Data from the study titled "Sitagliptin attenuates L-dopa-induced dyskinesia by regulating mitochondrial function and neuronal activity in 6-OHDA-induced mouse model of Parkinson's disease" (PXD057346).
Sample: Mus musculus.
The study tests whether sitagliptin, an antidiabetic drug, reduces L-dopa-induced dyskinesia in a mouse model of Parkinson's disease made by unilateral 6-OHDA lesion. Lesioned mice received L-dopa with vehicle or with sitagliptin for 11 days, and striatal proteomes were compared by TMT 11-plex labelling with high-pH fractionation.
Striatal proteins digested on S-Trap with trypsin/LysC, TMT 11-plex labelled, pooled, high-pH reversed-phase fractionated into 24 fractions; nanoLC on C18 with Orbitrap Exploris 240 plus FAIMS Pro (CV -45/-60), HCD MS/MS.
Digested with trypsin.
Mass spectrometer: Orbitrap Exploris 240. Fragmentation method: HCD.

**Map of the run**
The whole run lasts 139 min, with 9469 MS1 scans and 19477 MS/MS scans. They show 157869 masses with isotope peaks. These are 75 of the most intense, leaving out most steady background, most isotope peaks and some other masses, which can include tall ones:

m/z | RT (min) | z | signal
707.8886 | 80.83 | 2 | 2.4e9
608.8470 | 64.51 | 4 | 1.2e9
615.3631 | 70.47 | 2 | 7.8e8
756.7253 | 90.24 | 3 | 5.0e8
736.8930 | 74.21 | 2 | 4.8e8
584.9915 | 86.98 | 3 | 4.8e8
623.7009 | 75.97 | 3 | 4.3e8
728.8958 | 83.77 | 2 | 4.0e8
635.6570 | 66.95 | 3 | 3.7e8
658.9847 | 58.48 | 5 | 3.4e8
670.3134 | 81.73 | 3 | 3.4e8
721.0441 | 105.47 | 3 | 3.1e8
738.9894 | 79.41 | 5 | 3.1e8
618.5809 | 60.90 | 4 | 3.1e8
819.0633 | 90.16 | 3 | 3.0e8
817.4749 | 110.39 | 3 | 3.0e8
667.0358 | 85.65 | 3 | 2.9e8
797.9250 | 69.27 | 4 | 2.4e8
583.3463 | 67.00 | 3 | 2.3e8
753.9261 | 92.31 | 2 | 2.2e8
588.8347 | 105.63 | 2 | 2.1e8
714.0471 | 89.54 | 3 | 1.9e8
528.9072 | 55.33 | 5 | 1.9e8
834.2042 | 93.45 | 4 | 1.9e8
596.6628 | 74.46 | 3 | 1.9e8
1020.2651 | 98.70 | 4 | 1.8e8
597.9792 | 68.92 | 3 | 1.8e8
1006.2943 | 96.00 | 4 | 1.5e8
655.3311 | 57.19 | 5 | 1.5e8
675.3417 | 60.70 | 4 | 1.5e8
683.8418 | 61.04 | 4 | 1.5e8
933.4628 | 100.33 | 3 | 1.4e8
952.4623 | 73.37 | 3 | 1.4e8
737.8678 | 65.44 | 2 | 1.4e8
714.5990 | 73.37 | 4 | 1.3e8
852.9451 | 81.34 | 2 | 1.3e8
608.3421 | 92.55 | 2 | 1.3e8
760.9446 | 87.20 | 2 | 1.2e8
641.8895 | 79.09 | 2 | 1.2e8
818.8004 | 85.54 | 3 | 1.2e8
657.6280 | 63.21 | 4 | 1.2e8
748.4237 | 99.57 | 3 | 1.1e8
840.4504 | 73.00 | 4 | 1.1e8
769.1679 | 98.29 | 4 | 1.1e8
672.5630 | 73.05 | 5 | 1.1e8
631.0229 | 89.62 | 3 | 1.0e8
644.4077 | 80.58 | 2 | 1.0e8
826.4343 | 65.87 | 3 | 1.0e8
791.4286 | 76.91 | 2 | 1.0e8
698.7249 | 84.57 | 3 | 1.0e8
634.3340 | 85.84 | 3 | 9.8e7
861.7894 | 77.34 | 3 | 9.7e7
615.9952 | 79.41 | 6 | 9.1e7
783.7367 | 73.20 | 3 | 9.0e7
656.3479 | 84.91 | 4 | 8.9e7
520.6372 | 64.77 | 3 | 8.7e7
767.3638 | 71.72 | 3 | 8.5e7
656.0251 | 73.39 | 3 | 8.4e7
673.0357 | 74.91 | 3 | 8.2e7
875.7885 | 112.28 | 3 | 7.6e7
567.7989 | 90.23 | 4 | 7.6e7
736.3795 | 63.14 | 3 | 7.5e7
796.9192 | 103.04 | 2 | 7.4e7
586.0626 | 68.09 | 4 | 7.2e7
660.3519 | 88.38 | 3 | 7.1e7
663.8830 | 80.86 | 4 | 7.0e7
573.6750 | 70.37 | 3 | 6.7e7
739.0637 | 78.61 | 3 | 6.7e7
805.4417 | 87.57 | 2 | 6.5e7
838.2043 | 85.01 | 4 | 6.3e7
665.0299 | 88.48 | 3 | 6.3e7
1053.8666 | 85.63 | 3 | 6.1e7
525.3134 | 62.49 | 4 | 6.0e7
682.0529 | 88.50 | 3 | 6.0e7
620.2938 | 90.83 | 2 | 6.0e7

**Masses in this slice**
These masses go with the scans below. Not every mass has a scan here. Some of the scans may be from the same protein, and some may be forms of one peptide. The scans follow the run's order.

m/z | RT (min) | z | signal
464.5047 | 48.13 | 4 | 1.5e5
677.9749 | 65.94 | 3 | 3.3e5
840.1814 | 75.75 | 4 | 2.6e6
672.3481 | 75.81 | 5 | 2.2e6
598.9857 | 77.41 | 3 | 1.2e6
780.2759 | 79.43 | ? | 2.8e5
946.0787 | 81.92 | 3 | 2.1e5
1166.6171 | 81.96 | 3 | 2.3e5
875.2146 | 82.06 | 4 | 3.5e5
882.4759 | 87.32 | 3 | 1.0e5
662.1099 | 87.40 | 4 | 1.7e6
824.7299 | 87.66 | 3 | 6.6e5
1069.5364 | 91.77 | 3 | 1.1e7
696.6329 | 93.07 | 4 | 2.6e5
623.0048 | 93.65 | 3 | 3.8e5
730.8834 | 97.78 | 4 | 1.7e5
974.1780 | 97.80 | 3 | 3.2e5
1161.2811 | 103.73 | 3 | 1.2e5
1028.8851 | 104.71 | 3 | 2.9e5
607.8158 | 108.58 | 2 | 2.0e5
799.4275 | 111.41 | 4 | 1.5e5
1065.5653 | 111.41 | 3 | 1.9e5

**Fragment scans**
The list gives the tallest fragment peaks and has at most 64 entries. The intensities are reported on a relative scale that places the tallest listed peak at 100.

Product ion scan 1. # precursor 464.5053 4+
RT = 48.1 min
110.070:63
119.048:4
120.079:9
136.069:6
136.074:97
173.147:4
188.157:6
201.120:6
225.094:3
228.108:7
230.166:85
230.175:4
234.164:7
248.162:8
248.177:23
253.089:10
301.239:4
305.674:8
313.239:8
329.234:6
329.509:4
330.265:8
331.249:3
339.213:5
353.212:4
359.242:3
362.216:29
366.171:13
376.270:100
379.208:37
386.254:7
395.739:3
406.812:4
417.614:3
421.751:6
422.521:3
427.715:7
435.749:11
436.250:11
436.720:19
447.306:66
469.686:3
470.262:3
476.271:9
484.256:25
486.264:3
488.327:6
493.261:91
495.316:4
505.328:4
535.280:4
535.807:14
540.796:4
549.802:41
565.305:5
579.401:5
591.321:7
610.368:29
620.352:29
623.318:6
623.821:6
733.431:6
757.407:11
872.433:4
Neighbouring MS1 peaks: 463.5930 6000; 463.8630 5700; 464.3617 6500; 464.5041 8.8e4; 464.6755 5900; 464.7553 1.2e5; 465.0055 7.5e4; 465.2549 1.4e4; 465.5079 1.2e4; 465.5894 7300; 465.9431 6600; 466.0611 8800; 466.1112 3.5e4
Leading candidate: not identified

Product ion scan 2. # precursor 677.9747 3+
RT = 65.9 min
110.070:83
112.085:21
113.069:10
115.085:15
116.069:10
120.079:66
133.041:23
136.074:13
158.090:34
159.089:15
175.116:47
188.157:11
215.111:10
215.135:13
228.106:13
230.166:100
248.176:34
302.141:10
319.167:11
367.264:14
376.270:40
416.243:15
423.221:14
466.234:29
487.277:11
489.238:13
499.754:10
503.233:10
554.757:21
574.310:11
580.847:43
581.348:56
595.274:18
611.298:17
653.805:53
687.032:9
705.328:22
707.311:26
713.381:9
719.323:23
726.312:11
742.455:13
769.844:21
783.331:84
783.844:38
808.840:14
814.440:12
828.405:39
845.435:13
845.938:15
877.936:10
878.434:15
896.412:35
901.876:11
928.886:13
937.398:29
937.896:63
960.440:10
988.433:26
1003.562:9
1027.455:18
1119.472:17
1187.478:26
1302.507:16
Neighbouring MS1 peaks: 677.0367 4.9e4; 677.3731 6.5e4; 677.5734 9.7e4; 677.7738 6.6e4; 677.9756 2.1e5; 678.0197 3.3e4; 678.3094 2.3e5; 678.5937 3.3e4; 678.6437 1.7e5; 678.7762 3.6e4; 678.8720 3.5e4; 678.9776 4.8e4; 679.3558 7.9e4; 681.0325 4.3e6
Leading candidate: (tmt)-WASRDC(cam)MLGMEFSGR (very high)
From: Fatty acid synthase (Fasn, P19096)
Matched peaks:
175.116 y1 +R
319.167 y3 +SG
466.234 y4 +F
595.274 y5 +E
726.312 y6 +M
783.331 y7 +G
896.412 y8 +L
1027.455 y9 +M
1187.478 y10 +C(cam)
1302.507 y11 +D
808.840 y14++ +ASR
416.243 b1 +(tmt)-W
487.277 b2 +A
574.310 b3 +S
845.435 b5 +RD
423.221 b5++
503.233 b6++ +C(cam)
653.805 b9++ +MLG
719.323 b10++ +M
783.844 b11++ +E
158.090 y1-NH3
215.111 y2-NH3
302.141 y3-NH3
713.381 b4-NH3
828.405 b5-NH3
988.433 b6-NH3
1119.472 b7-NH3
112.085 immonium R-NH3
120.079 immonium F
133.041 immonium C(cam)
159.089 immonium W
230.166 tag ion

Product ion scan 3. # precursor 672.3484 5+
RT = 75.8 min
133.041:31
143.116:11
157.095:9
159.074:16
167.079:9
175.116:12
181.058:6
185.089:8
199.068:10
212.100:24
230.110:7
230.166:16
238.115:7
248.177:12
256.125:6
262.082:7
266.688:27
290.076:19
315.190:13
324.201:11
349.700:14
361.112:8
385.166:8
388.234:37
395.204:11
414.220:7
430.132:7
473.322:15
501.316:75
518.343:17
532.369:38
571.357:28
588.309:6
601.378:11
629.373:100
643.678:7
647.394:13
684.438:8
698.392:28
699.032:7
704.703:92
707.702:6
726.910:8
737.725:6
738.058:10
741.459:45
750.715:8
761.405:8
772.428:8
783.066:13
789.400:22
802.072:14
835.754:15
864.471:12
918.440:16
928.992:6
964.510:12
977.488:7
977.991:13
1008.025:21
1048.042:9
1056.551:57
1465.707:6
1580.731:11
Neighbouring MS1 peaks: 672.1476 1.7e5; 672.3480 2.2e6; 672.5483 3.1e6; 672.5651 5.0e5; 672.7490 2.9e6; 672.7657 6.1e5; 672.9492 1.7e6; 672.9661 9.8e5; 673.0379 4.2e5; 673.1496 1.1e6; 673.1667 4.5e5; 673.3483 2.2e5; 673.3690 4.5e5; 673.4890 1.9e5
Leading candidate: (tmt)-GTLQC(cam)EASAVPSAEFQWFK(tmt)DDK(tmt)R (very high)
From: Neurotrimin (Ntm, Q99PJ0)
Matched peaks:
175.116 y1 +R
532.369 y2 +K(tmt)
266.688 y2++
647.394 y3 +D
324.201 y3++
726.910 y7++
864.471 y9++ +FQ
928.992 y10++ +E
964.510 y11++ +A
1008.025 y12++ +S
1056.551 y13++ +P
704.703 y13+++
737.725 y14+++ +V
761.405 y15+++ +A
388.234 b2 +(tmt)-GT
501.316 b3 +L
629.373 b4 +Q
789.400 b5 +C(cam)
918.440 b6 +E
1048.042 y13-NH3++
473.322 a3
601.378 a4
157.095 int(PS-CO)
159.074 int(AS)
167.079 int(PS-H2O)
185.089 int(PS)
212.100 int(ASA-H2O)
230.110 int(ASA)
238.115 int(PSA-H2O)
256.125 int(PSA)
262.082 int(C(cam)E-CO)
290.076 int(C(cam)E)
361.112 int(C(cam)EA)
385.166 int(PSAE)
588.309 int(K(tmt)DD)
133.041 immonium C(cam)
230.166 tag ion
738.058 y14+++ isotope

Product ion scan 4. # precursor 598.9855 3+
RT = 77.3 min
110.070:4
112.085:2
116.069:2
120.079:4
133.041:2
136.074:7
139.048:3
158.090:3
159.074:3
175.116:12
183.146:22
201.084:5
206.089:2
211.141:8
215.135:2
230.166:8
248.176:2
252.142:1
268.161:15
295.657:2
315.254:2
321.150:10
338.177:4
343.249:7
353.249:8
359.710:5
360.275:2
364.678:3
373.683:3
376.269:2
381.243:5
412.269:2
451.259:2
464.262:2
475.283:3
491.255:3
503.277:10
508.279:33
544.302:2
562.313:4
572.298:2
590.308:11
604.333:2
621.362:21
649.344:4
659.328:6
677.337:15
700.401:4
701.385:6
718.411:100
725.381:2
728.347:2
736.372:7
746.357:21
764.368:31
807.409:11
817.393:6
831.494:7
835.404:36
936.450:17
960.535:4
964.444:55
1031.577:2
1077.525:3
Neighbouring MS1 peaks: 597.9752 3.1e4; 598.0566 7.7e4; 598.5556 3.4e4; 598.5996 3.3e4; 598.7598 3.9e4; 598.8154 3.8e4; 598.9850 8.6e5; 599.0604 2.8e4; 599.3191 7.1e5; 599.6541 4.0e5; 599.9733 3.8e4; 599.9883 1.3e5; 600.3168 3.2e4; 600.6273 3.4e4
Leading candidate: (tmt)-LC(cam)SSSAEIPIGIYR (very high)
From: Potassium channel subfamily T member 1 (Kcnt1, Q6ZPR4)
Matched peaks:
175.116 y1 +R
338.177 y2 +Y
451.259 y3 +I
508.279 y4 +G
621.362 y5 +I
718.411 y6 +P
359.710 y6++
831.494 y7 +I
960.535 y8 +E
1031.577 y9 +A
343.249 b1 +(tmt)-L
503.277 b2 +C(cam)
590.308 b3 +S
677.337 b4 +S
764.368 b5 +S
835.404 b6 +A
964.444 b7 +E
1077.525 b8 +I
158.090 y1-NH3
321.150 y2-NH3
491.255 y4-NH3
604.333 y5-NH3
701.385 y6-NH3
572.298 b3-H2O
659.328 b4-H2O
746.357 b5-H2O
817.393 b6-H2O
315.254 a1
475.283 a2
562.313 a3
649.344 a4
736.372 a5
807.409 a6
936.450 a7
159.074 int(SA)
183.146 int(IP-CO)
201.084 int(AE)
211.141 int(IP)
268.161 int(PIG)
381.243 int(IPIG)
544.302 int(PIGIY)
112.085 immonium R-NH3
133.041 immonium C(cam)
136.074 immonium Y
230.166 tag ion

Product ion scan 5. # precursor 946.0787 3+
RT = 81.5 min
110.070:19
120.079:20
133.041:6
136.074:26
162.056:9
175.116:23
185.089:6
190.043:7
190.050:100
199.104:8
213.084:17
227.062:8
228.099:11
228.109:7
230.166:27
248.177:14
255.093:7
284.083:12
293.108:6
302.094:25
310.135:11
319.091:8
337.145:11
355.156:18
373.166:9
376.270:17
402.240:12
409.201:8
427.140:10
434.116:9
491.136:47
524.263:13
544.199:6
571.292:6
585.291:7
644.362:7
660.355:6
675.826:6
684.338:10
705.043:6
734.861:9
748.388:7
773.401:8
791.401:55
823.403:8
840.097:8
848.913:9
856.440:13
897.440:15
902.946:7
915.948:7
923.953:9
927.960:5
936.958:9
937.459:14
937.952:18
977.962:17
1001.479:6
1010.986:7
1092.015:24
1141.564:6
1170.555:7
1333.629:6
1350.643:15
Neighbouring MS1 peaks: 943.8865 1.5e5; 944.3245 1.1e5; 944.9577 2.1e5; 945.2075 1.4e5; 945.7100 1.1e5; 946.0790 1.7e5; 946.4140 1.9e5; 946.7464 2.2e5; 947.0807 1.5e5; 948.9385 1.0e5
Leading candidate: (ac)-M(ox)EDGVYEPPDLTPEERM(ox)ELENIR (high)
From: Cytohesin-2 (Cyth2, P63034)
Matched peaks:
175.116 y1 +R
402.240 y3 +NI
644.362 y5 +LE
773.401 y6 +E
823.403 y13++
977.962 y16++ +PPD
190.050 b1 +(ac)-M(ox)
319.091 b2 +E
434.116 b3 +D
491.136 b4 +G
856.440 y7-CH4SO
791.401 y13-CH4SO++
255.093 b2-CH4SO
427.140 b4-CH4SO
162.056 a1
284.083 int(EDG-H2O)
302.094 int(EDG)
310.135 int(PPD)
524.263 int(PPDLT)
136.074 immonium Y

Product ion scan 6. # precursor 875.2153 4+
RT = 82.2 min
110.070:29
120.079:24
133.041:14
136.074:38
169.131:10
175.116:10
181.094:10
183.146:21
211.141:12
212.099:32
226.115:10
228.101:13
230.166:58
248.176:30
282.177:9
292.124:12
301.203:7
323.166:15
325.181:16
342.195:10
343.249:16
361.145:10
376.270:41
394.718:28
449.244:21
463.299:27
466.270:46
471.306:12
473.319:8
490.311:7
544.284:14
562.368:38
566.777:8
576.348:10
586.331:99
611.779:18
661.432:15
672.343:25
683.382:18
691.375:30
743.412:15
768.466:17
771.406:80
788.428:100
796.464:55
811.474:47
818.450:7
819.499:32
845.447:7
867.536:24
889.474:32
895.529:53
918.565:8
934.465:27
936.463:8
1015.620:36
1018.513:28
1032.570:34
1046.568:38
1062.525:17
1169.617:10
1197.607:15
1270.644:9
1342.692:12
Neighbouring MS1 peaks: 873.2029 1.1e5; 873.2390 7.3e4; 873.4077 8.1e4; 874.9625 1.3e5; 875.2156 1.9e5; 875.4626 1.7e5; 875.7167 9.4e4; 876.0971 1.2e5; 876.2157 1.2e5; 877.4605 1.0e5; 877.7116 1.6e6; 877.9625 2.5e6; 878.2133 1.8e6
Leading candidate: (tmt)-LQDPLVPIAAPTM(ox)PPSGPQPNLETPPQPPPR (high)
From: Synaptojanin-1 (Synj1, Q8CHC4)
Matched peaks:
175.116 y1 +R
466.270 y4 +PPP
691.375 y6 +PQ
788.428 y7 +P
394.718 y7++
889.474 y8 +T
1018.513 y9 +E
1342.692 y12 +PNL
343.249 b1 +(tmt)-L
471.306 b2 +Q
586.331 b3 +D
683.382 b4 +P
796.464 b5 +L
895.529 b6 +V
449.244 y4-NH3
771.406 y7-NH3
768.466 a5
867.536 a6
183.146 int(PL-CO)
211.141 int(PL)
212.099 int(PN)
226.115 int(PQ)
282.177 int(PIA)
323.166 int(PQP)
325.181 int(PNL)
230.166 tag ion

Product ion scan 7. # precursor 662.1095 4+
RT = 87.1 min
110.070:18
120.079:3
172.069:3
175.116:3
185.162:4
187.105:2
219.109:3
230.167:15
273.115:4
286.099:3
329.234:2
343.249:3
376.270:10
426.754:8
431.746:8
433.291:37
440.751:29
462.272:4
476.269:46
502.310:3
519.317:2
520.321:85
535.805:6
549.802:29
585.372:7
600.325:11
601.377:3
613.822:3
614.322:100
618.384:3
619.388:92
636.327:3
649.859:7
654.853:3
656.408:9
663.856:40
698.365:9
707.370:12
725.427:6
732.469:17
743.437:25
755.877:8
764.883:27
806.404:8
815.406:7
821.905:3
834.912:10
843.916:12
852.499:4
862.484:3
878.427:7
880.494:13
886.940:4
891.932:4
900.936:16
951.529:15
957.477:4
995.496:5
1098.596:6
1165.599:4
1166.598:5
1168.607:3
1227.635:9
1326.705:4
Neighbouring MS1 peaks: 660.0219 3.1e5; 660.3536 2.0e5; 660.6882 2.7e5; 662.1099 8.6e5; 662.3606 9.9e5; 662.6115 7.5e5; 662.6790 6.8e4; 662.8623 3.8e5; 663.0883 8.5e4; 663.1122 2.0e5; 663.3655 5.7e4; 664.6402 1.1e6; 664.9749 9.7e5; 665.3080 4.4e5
Leading candidate: (tmt)-LLEASHAFEVSDTGNLIVSGK(tmt) (very high)
From: Fatty acid synthase (Fasn, P19096)
Matched peaks:
376.270 y1 +K(tmt)
433.291 y2 +G
520.321 y3 +S
619.388 y4 +V
732.469 y5 +I
343.249 b1 +(tmt)-L
585.372 b3 +LE
656.408 b4 +A
743.437 b5 +S
880.494 b6 +H
440.751 b6++
951.529 b7 +A
476.269 b7++
1098.596 b8 +F
549.802 b8++
1227.635 b9 +E
614.322 b9++
1326.705 b10 +V
663.856 b10++
707.370 b11++ +S
764.883 b12++ +D
815.406 b13++ +T
843.916 b14++ +G
900.936 b15++ +N
957.477 b16++ +L
502.310 y3-H2O
601.377 y4-H2O
725.427 b5-H2O
862.484 b6-H2O
431.746 b6-H2O++
654.853 b10-H2O++
698.365 b11-H2O++
755.877 b12-H2O++
806.404 b13-H2O++
834.912 b14-H2O++
891.932 b15-H2O++
852.499 a6
172.069 int(GN)
187.105 int(VS)
219.109 int(AF)
273.115 int(TGN)
110.070 immonium H
120.079 immonium F
230.167 tag ion

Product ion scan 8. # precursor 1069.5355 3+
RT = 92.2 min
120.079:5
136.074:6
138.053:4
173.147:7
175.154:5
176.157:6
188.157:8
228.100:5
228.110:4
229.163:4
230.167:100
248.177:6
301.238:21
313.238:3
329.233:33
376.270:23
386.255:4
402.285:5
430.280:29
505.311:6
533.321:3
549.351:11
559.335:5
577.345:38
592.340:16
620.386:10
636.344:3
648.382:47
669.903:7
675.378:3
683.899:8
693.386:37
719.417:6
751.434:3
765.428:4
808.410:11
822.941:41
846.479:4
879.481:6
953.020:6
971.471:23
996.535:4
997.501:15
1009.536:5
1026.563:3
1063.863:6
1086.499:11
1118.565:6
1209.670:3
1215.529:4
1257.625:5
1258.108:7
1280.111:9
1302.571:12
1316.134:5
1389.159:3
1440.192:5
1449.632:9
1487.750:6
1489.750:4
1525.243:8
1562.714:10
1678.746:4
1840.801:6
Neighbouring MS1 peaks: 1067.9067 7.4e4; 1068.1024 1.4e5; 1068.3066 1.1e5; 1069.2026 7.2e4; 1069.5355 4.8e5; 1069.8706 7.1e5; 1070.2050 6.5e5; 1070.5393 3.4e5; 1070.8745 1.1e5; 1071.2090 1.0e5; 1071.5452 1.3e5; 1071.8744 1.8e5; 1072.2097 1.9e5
Leading candidate: (tmt)-VTFAPTYK(tmt)YDLFSEDYDTSEK(tmt) (very high)
From: Synaptojanin-1 (Synj1, Q8CHC4)
Matched peaks:
376.270 y1 +K(tmt)
505.311 y2 +E
592.340 y3 +S
693.386 y4 +T
808.410 y5 +D
971.471 y6 +Y
1086.499 y7 +D
1215.529 y8 +E
1302.571 y9 +S
1449.632 y10 +F
1562.714 y11 +L
1840.801 y13 +YD
1280.111 y17++
1389.159 y19++ +FA
329.233 b1 +(tmt)-V
430.280 b2 +T
577.345 b3 +F
648.382 b4 +A
846.479 b6 +PT
1009.536 b7 +Y
683.899 b8++ +K(tmt)
765.428 b9++ +Y
822.941 b10++ +D
879.481 b11++ +L
953.020 b12++ +F
996.535 b13++ +S
1118.565 b15++ +ED
675.378 y4-H2O
559.335 b3-H2O
301.238 a1
402.285 a2
549.351 a3
620.386 a4
1063.863 prec-NH3+++
636.344 int(K(tmt)YD)
719.417 int(PTYK(tmt))
997.501 int(PTYK(tmt)YD)
120.079 immonium F
136.074 immonium Y
230.167 tag ion

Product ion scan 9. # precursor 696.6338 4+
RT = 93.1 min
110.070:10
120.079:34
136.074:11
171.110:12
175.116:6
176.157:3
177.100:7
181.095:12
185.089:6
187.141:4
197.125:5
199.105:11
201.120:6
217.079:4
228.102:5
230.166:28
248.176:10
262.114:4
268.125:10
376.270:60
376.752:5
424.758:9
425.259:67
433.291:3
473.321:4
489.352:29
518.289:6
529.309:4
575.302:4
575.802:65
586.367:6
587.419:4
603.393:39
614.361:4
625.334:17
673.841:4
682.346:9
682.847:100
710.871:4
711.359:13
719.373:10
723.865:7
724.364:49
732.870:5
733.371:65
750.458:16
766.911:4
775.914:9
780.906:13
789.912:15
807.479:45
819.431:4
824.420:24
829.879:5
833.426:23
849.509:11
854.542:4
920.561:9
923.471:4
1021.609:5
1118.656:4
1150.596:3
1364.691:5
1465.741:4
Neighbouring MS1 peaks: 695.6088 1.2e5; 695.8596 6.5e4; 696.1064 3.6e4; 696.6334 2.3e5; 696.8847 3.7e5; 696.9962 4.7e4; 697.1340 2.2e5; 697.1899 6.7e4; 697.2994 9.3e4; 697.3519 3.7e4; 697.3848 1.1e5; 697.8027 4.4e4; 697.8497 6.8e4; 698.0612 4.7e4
Leading candidate: (tmt)-K(tmt)FN(deam)GEDVDTISPTLGFNIK(tmt) (very high)
From: ADP-ribosylation factor-like protein 2 (Arl2, Q9D0J4)
Matched peaks:
376.270 y1 +K(tmt)
489.352 y2 +I
603.393 y3 +N
750.458 y4 +F
807.479 y5 +G
920.561 y6 +L
1021.609 y7 +T
1118.656 y8 +P
587.419 b1 +(tmt)-K(tmt)
849.509 b3 +FN(deam)
425.259 b3++
518.289 b5++ +GE
1150.596 b6 +D
575.802 b6++
625.334 b7++ +V
1364.691 b8 +D
682.847 b8++
1465.741 b9 +T
733.371 b9++
789.912 b10++ +I
833.426 b11++ +S
586.367 y3-NH3
673.841 b8-H2O++
724.364 b9-H2O++
780.906 b10-H2O++
824.420 b11-H2O++
923.471 b13-H2O++
171.110 int(LG)
181.095 int(PT-H2O)
185.089 int(SP)
199.105 int(PT)
201.120 int(IS)
217.079 int(DT)
262.114 int(FN)
120.079 immonium F
230.166 tag ion

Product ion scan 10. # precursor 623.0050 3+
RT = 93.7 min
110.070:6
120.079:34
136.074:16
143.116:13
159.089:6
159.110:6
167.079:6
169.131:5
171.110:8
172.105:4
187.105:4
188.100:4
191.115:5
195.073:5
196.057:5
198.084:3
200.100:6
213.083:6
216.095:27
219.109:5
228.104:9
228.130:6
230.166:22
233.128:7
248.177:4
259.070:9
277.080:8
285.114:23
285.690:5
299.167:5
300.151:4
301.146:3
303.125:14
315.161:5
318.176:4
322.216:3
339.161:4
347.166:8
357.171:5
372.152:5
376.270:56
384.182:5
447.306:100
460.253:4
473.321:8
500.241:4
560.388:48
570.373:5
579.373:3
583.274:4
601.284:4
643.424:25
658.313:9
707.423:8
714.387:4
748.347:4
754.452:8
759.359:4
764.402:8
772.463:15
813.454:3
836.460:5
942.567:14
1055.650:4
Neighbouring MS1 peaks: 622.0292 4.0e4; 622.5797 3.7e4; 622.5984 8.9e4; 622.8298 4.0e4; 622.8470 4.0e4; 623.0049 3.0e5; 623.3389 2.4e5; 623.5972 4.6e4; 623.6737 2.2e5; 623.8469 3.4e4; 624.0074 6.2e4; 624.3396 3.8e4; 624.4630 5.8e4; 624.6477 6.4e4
Leading candidate: TNSVQAFLGLEM(ox)LAK(tmt) (very high)
From: Synaptojanin-1 (Synj1, Q8CHC4)
Matched peaks:
376.270 y1 +K(tmt)
447.306 y2 +A
560.388 y3 +L
707.423 y4 +M(ox)
836.460 y5 +E
216.095 b2 +TN
303.125 b3 +S
601.284 b6 +VQA
748.347 b7 +F
643.424 y4-CH4SO
772.463 y5-CH4SO
942.567 y7-CH4SO
1055.650 y8-CH4SO
198.084 b2-H2O
285.114 b3-H2O
384.182 b4-H2O
583.274 b6-H2O
188.100 a2
143.116 int(LG-CO)
159.110 int(SV-CO)
171.110 int(LG)
172.105 int(QA-CO)
187.105 int(SV)
191.115 int(AF-CO)
200.100 int(QA)
219.109 int(AF)
228.130 int(VQ)
259.070 int(EM(ox)-H2O)
277.080 int(EM(ox))
299.167 int(VQA)
300.151 int(GLE)
301.146 int(NSV)
315.161 int(SVQ)
318.176 int(FLG)
347.166 int(QAF)
120.079 immonium F
230.166 tag ion

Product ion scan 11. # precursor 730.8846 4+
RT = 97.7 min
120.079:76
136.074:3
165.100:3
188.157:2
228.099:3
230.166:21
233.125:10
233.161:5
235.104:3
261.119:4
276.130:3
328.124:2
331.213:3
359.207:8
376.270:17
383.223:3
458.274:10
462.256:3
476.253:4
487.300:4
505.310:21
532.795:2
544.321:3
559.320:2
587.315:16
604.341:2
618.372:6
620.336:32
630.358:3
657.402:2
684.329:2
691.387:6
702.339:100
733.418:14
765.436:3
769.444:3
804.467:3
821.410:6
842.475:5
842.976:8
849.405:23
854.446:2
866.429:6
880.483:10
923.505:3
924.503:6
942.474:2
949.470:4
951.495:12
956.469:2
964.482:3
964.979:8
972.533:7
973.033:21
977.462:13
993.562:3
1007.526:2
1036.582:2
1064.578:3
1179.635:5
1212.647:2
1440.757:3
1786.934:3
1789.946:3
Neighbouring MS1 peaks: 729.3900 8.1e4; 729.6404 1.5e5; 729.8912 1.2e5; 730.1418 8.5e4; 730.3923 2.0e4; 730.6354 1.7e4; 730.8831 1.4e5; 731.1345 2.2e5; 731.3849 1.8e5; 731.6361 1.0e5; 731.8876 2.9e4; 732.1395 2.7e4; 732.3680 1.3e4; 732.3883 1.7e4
Leading candidate: (tmt)-EVEDFQPYFK(tmt)GEIFLDEK(tmt) (very high)
From: Peroxiredoxin-like 2A (Prxl2a, Q9CYH2)
Matched peaks:
376.270 y1 +K(tmt)
505.310 y2 +E
620.336 y3 +D
733.418 y4 +L
880.483 y5 +F
993.562 y6 +I
1179.635 y8 +GE
842.475 y10++ +FK(tmt)
972.533 y12++ +PY
359.207 b1 +(tmt)-E
458.274 b2 +V
587.315 b3 +E
702.339 b4 +D
849.405 b5 +F
977.462 b6 +Q
964.482 b12++
487.300 y2-H2O
684.329 b4-H2O
331.213 a1
559.320 a3
821.410 a5
949.470 a6
233.125 int(PY-CO)
261.119 int(PY)
276.130 int(FQ)
544.321 int(K(tmt)GE)
657.402 int(K(tmt)GEI)
691.387 int(FK(tmt)GE)
765.436 int(PYFK(tmt))
951.495 int(PYFK(tmt)GE)
120.079 immonium F
136.074 immonium Y
230.166 tag ion
842.976 y10++ isotope

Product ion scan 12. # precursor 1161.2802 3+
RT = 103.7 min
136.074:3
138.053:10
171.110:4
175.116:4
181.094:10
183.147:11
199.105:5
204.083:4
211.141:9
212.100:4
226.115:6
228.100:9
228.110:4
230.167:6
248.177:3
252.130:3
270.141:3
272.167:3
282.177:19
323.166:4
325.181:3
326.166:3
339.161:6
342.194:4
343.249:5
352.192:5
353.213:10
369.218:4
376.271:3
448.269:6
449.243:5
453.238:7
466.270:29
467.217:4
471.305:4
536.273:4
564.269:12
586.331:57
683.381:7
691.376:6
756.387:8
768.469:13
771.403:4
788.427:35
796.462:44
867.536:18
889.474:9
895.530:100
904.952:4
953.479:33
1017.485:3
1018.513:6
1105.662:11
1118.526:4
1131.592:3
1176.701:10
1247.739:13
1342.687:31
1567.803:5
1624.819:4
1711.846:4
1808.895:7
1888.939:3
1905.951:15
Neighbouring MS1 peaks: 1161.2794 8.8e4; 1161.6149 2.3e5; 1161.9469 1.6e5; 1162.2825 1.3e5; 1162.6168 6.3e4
Compared with scan 6, this peptide measures about 16.01 Da lighter. Recurring here: that scan's b6, y1, y4, y6, y7, y8, y9 and y12.
Leading candidate: (tmt)-LQDPLVPIAAPTMPPSGPQPNLETPPQPPPR (very high)
From: Synaptojanin-1 (Synj1, Q8CHC4)
Matched peaks:
175.116 y1 +R
272.167 y2 +P
369.218 y3 +P
466.270 y4 +P
691.376 y6 +PQ
788.427 y7 +P
889.474 y8 +T
1018.513 y9 +E
1131.592 y10 +L
1342.687 y12 +PN
1567.803 y14 +PQ
1624.819 y15 +G
1711.846 y16 +S
1808.895 y17 +P
904.952 y17++
1905.951 y18 +P
953.479 y18++
343.249 b1 +(tmt)-L
471.305 b2 +Q
586.331 b3 +D
683.381 b4 +P
796.462 b5 +L
895.530 b6 +V
1105.662 b8 +PI
1176.701 b9 +A
1247.739 b10 +A
352.192 y3-NH3
449.243 y4-NH3
771.403 y7-NH3
1888.939 y18-NH3
768.469 a5
867.536 a6
171.110 int(PT-CO)
181.094 int(PT-H2O)
183.147 int(PL-CO)
199.105 int(PT)
211.141 int(PL)
212.100 int(PN)
226.115 int(PQ)
252.130 int(APT-H2O)
270.141 int(APT)
282.177 int(PIA)
323.166 int(PQP)
325.181 int(PNL)
326.166 int(DPL)
339.161 int(PPSG)
353.213 int(PIAA)
453.238 int(QPNL)
467.217 int(PSGPQ)
564.269 int(PPSGPQ)
230.167 tag ion

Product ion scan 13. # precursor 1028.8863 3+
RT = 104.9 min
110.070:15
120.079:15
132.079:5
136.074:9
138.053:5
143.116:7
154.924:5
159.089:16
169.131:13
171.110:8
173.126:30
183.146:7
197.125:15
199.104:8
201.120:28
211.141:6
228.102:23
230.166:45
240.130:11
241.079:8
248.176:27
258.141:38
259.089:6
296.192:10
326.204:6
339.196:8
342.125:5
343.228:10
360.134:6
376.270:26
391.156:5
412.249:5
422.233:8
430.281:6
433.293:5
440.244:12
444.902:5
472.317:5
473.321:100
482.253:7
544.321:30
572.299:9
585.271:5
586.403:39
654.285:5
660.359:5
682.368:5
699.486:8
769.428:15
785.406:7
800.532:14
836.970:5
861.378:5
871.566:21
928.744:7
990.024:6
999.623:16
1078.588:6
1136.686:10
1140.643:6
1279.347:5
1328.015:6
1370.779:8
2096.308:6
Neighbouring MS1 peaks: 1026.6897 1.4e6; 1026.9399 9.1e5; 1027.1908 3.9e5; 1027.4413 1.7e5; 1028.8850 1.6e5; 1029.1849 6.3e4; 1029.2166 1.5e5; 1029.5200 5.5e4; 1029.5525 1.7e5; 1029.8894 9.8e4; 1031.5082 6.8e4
Leading candidate: SLGLSLEETPVVFENVSFHQATILPK(tmt) (high)
From: Fatty acid synthase (Fasn, P19096)
Matched peaks:
376.270 y1 +K(tmt)
473.321 y2 +P
586.403 y3 +L
699.486 y4 +I
800.532 y5 +T
871.566 y6 +A
999.623 y7 +Q
1136.686 y8 +H
1370.779 y10 +SF
201.120 b2 +SL
258.141 b3 +G
240.130 b3-H2O
440.244 b5-H2O
682.368 b7-H2O
173.126 a2
143.116 int(LG-CO)
169.131 int(PV-CO)
171.110 int(LG)
183.146 int(LP-CO)
197.125 int(PV)
199.104 int(TP)
211.141 int(LP)
241.079 int(EE-H2O)
259.089 int(EE)
296.192 int(PVV)
342.125 int(EET-H2O)
360.134 int(EET)
391.156 int(FEN)
572.299 int(PVVFE)
110.070 immonium H
120.079 immonium F
230.166 tag ion

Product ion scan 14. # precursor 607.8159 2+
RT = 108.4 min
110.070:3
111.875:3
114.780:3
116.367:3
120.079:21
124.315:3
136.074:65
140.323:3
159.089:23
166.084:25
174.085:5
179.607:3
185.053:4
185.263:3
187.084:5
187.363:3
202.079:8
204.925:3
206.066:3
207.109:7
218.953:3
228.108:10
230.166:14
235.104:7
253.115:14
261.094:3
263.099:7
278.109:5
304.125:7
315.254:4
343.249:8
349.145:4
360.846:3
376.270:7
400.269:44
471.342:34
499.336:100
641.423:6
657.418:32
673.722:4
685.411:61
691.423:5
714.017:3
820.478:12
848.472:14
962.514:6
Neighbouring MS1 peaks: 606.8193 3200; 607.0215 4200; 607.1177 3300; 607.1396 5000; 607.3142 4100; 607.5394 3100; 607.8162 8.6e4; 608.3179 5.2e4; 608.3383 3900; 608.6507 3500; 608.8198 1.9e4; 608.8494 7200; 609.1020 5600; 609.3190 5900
Leading candidate: (tmt)-LGVWYNSF (very high)
From: Peroxiredoxin-like 2A (Prxl2a, Q9CYH2)
Matched peaks:
166.084 y1 +F
253.115 y2 +S
343.249 b1 +(tmt)-L
400.269 b2 +G
499.336 b3 +V
685.411 b4 +W
848.472 b5 +Y
962.514 b6 +N
235.104 y2-H2O
349.145 y3-H2O
315.254 a1
471.342 a3
657.418 a4
820.478 a5
174.085 int(NS-CO)
202.079 int(NS)
278.109 int(YN)
120.079 immonium F
136.074 immonium Y
159.089 immonium W
230.166 tag ion

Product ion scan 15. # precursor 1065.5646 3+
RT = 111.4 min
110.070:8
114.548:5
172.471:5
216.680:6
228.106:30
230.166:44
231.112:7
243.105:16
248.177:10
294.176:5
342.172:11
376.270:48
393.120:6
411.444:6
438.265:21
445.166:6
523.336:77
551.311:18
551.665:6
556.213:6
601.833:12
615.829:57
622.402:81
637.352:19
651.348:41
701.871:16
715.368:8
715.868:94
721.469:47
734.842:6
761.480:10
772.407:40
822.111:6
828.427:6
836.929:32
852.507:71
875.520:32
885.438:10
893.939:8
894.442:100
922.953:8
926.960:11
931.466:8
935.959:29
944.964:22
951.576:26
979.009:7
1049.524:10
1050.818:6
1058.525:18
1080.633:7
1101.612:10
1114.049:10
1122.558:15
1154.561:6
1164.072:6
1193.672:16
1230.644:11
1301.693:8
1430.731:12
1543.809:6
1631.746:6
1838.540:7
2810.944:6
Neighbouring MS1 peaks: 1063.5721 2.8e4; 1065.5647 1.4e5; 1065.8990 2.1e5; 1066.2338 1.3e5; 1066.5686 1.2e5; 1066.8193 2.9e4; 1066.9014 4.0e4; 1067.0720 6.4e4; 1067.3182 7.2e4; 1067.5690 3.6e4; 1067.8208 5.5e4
Leading candidate: (tmt)-SSK(tmt)NPEEAELEDTLNQVMVVFK(tmt) (very high)
From: Cullin-1 (Cul1, Q9WTX6)
Matched peaks:
376.270 y1 +K(tmt)
523.336 y2 +F
622.402 y3 +V
721.469 y4 +V
852.507 y5 +M
951.576 y6 +V
1193.672 y8 +NQ
761.480 b3 +(tmt)-SSK(tmt)
875.520 b4 +N
438.265 b4++
1101.612 b6 +PE
551.311 b6++
1230.644 b7 +E
615.829 b7++
1301.693 b8 +A
651.348 b8++
1430.731 b9 +E
715.868 b9++
1543.809 b10 +L
772.407 b10++
836.929 b11++ +E
894.442 b12++ +D
944.964 b13++ +T
1058.525 b15++ +LN
1122.558 b16++ +Q
885.438 b12-H2O++
935.959 b13-H2O++
1049.524 b15-H2O++
1114.049 b16-NH3++
231.112 int(VM)
243.105 int(NQ)
342.172 int(NQV)
556.213 int(PEEAE)
230.166 tag ion

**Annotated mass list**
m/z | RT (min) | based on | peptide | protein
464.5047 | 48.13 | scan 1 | not assigned | -
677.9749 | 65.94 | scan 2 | (tmt)-WASRDC(cam)MLGMEFSGR | Fasn
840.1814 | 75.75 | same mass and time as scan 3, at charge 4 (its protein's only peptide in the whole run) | (tmt)-GTLQC(cam)EASAVPSAEFQWFK(tmt)DDK(tmt)R | Ntm (rests on one peptide)
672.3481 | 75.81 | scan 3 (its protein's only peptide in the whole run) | (tmt)-GTLQC(cam)EASAVPSAEFQWFK(tmt)DDK(tmt)R | Ntm (rests on one peptide)
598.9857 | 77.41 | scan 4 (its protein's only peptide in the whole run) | (tmt)-LC(cam)SSSAEIPIGIYR | Kcnt1 (rests on one peptide)
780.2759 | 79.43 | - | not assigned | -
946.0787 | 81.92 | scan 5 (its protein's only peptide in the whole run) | (ac)-M(ox)EDGVYEPPDLTPEERM(ox)ELENIR | Cyth2 (rests on one peptide)
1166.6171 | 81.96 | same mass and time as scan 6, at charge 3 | (tmt)-LQDPLVPIAAPTM(ox)PPSGPQPNLETPPQPPPR | Synj1
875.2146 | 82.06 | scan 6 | (tmt)-LQDPLVPIAAPTM(ox)PPSGPQPNLETPPQPPPR | Synj1
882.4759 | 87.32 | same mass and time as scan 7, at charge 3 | (tmt)-LLEASHAFEVSDTGNLIVSGK(tmt) | Fasn
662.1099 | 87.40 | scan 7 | (tmt)-LLEASHAFEVSDTGNLIVSGK(tmt) | Fasn
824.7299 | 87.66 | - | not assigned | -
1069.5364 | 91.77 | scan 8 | (tmt)-VTFAPTYK(tmt)YDLFSEDYDTSEK(tmt) | Synj1
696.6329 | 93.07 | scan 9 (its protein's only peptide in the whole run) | (tmt)-K(tmt)FN(deam)GEDVDTISPTLGFNIK(tmt) | Arl2 (rests on one peptide)
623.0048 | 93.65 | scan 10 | TNSVQAFLGLEM(ox)LAK(tmt) | Synj1
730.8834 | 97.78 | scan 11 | (tmt)-EVEDFQPYFK(tmt)GEIFLDEK(tmt) | Prxl2a
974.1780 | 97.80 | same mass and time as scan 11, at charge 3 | (tmt)-EVEDFQPYFK(tmt)GEIFLDEK(tmt) | Prxl2a
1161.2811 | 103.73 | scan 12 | (tmt)-LQDPLVPIAAPTMPPSGPQPNLETPPQPPPR | Synj1
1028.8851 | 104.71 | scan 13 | SLGLSLEETPVVFENVSFHQATILPK(tmt) | Fasn
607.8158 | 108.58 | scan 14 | (tmt)-LGVWYNSF | Prxl2a
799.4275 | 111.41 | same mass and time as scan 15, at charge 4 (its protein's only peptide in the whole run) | (tmt)-SSK(tmt)NPEEAELEDTLNQVMVVFK(tmt) | Cul1 (rests on one peptide)
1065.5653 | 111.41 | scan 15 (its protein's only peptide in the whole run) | (tmt)-SSK(tmt)NPEEAELEDTLNQVMVVFK(tmt) | Cul1 (rests on one peptide)

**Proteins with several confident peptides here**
- Scans 2, 7 and 13: 3 peptides of Fatty acid synthase (Fasn, P19096). These scans cover residues 902-927, 937-957 and 1585-1599 of its 2504 residues.
- Scans 6, 8, 10 and 12: 3 peptides of Synaptojanin-1 (Synj1, Q8CHC4). These scans cover residues 390-404, 778-798 and 1257-1287 of its 1574 residues.
- Scans 11 and 14: 2 peptides of Peroxiredoxin-like 2A (Prxl2a, Q9CYH2). These scans cover residues 109-126 and 145-152 of its 218 residues.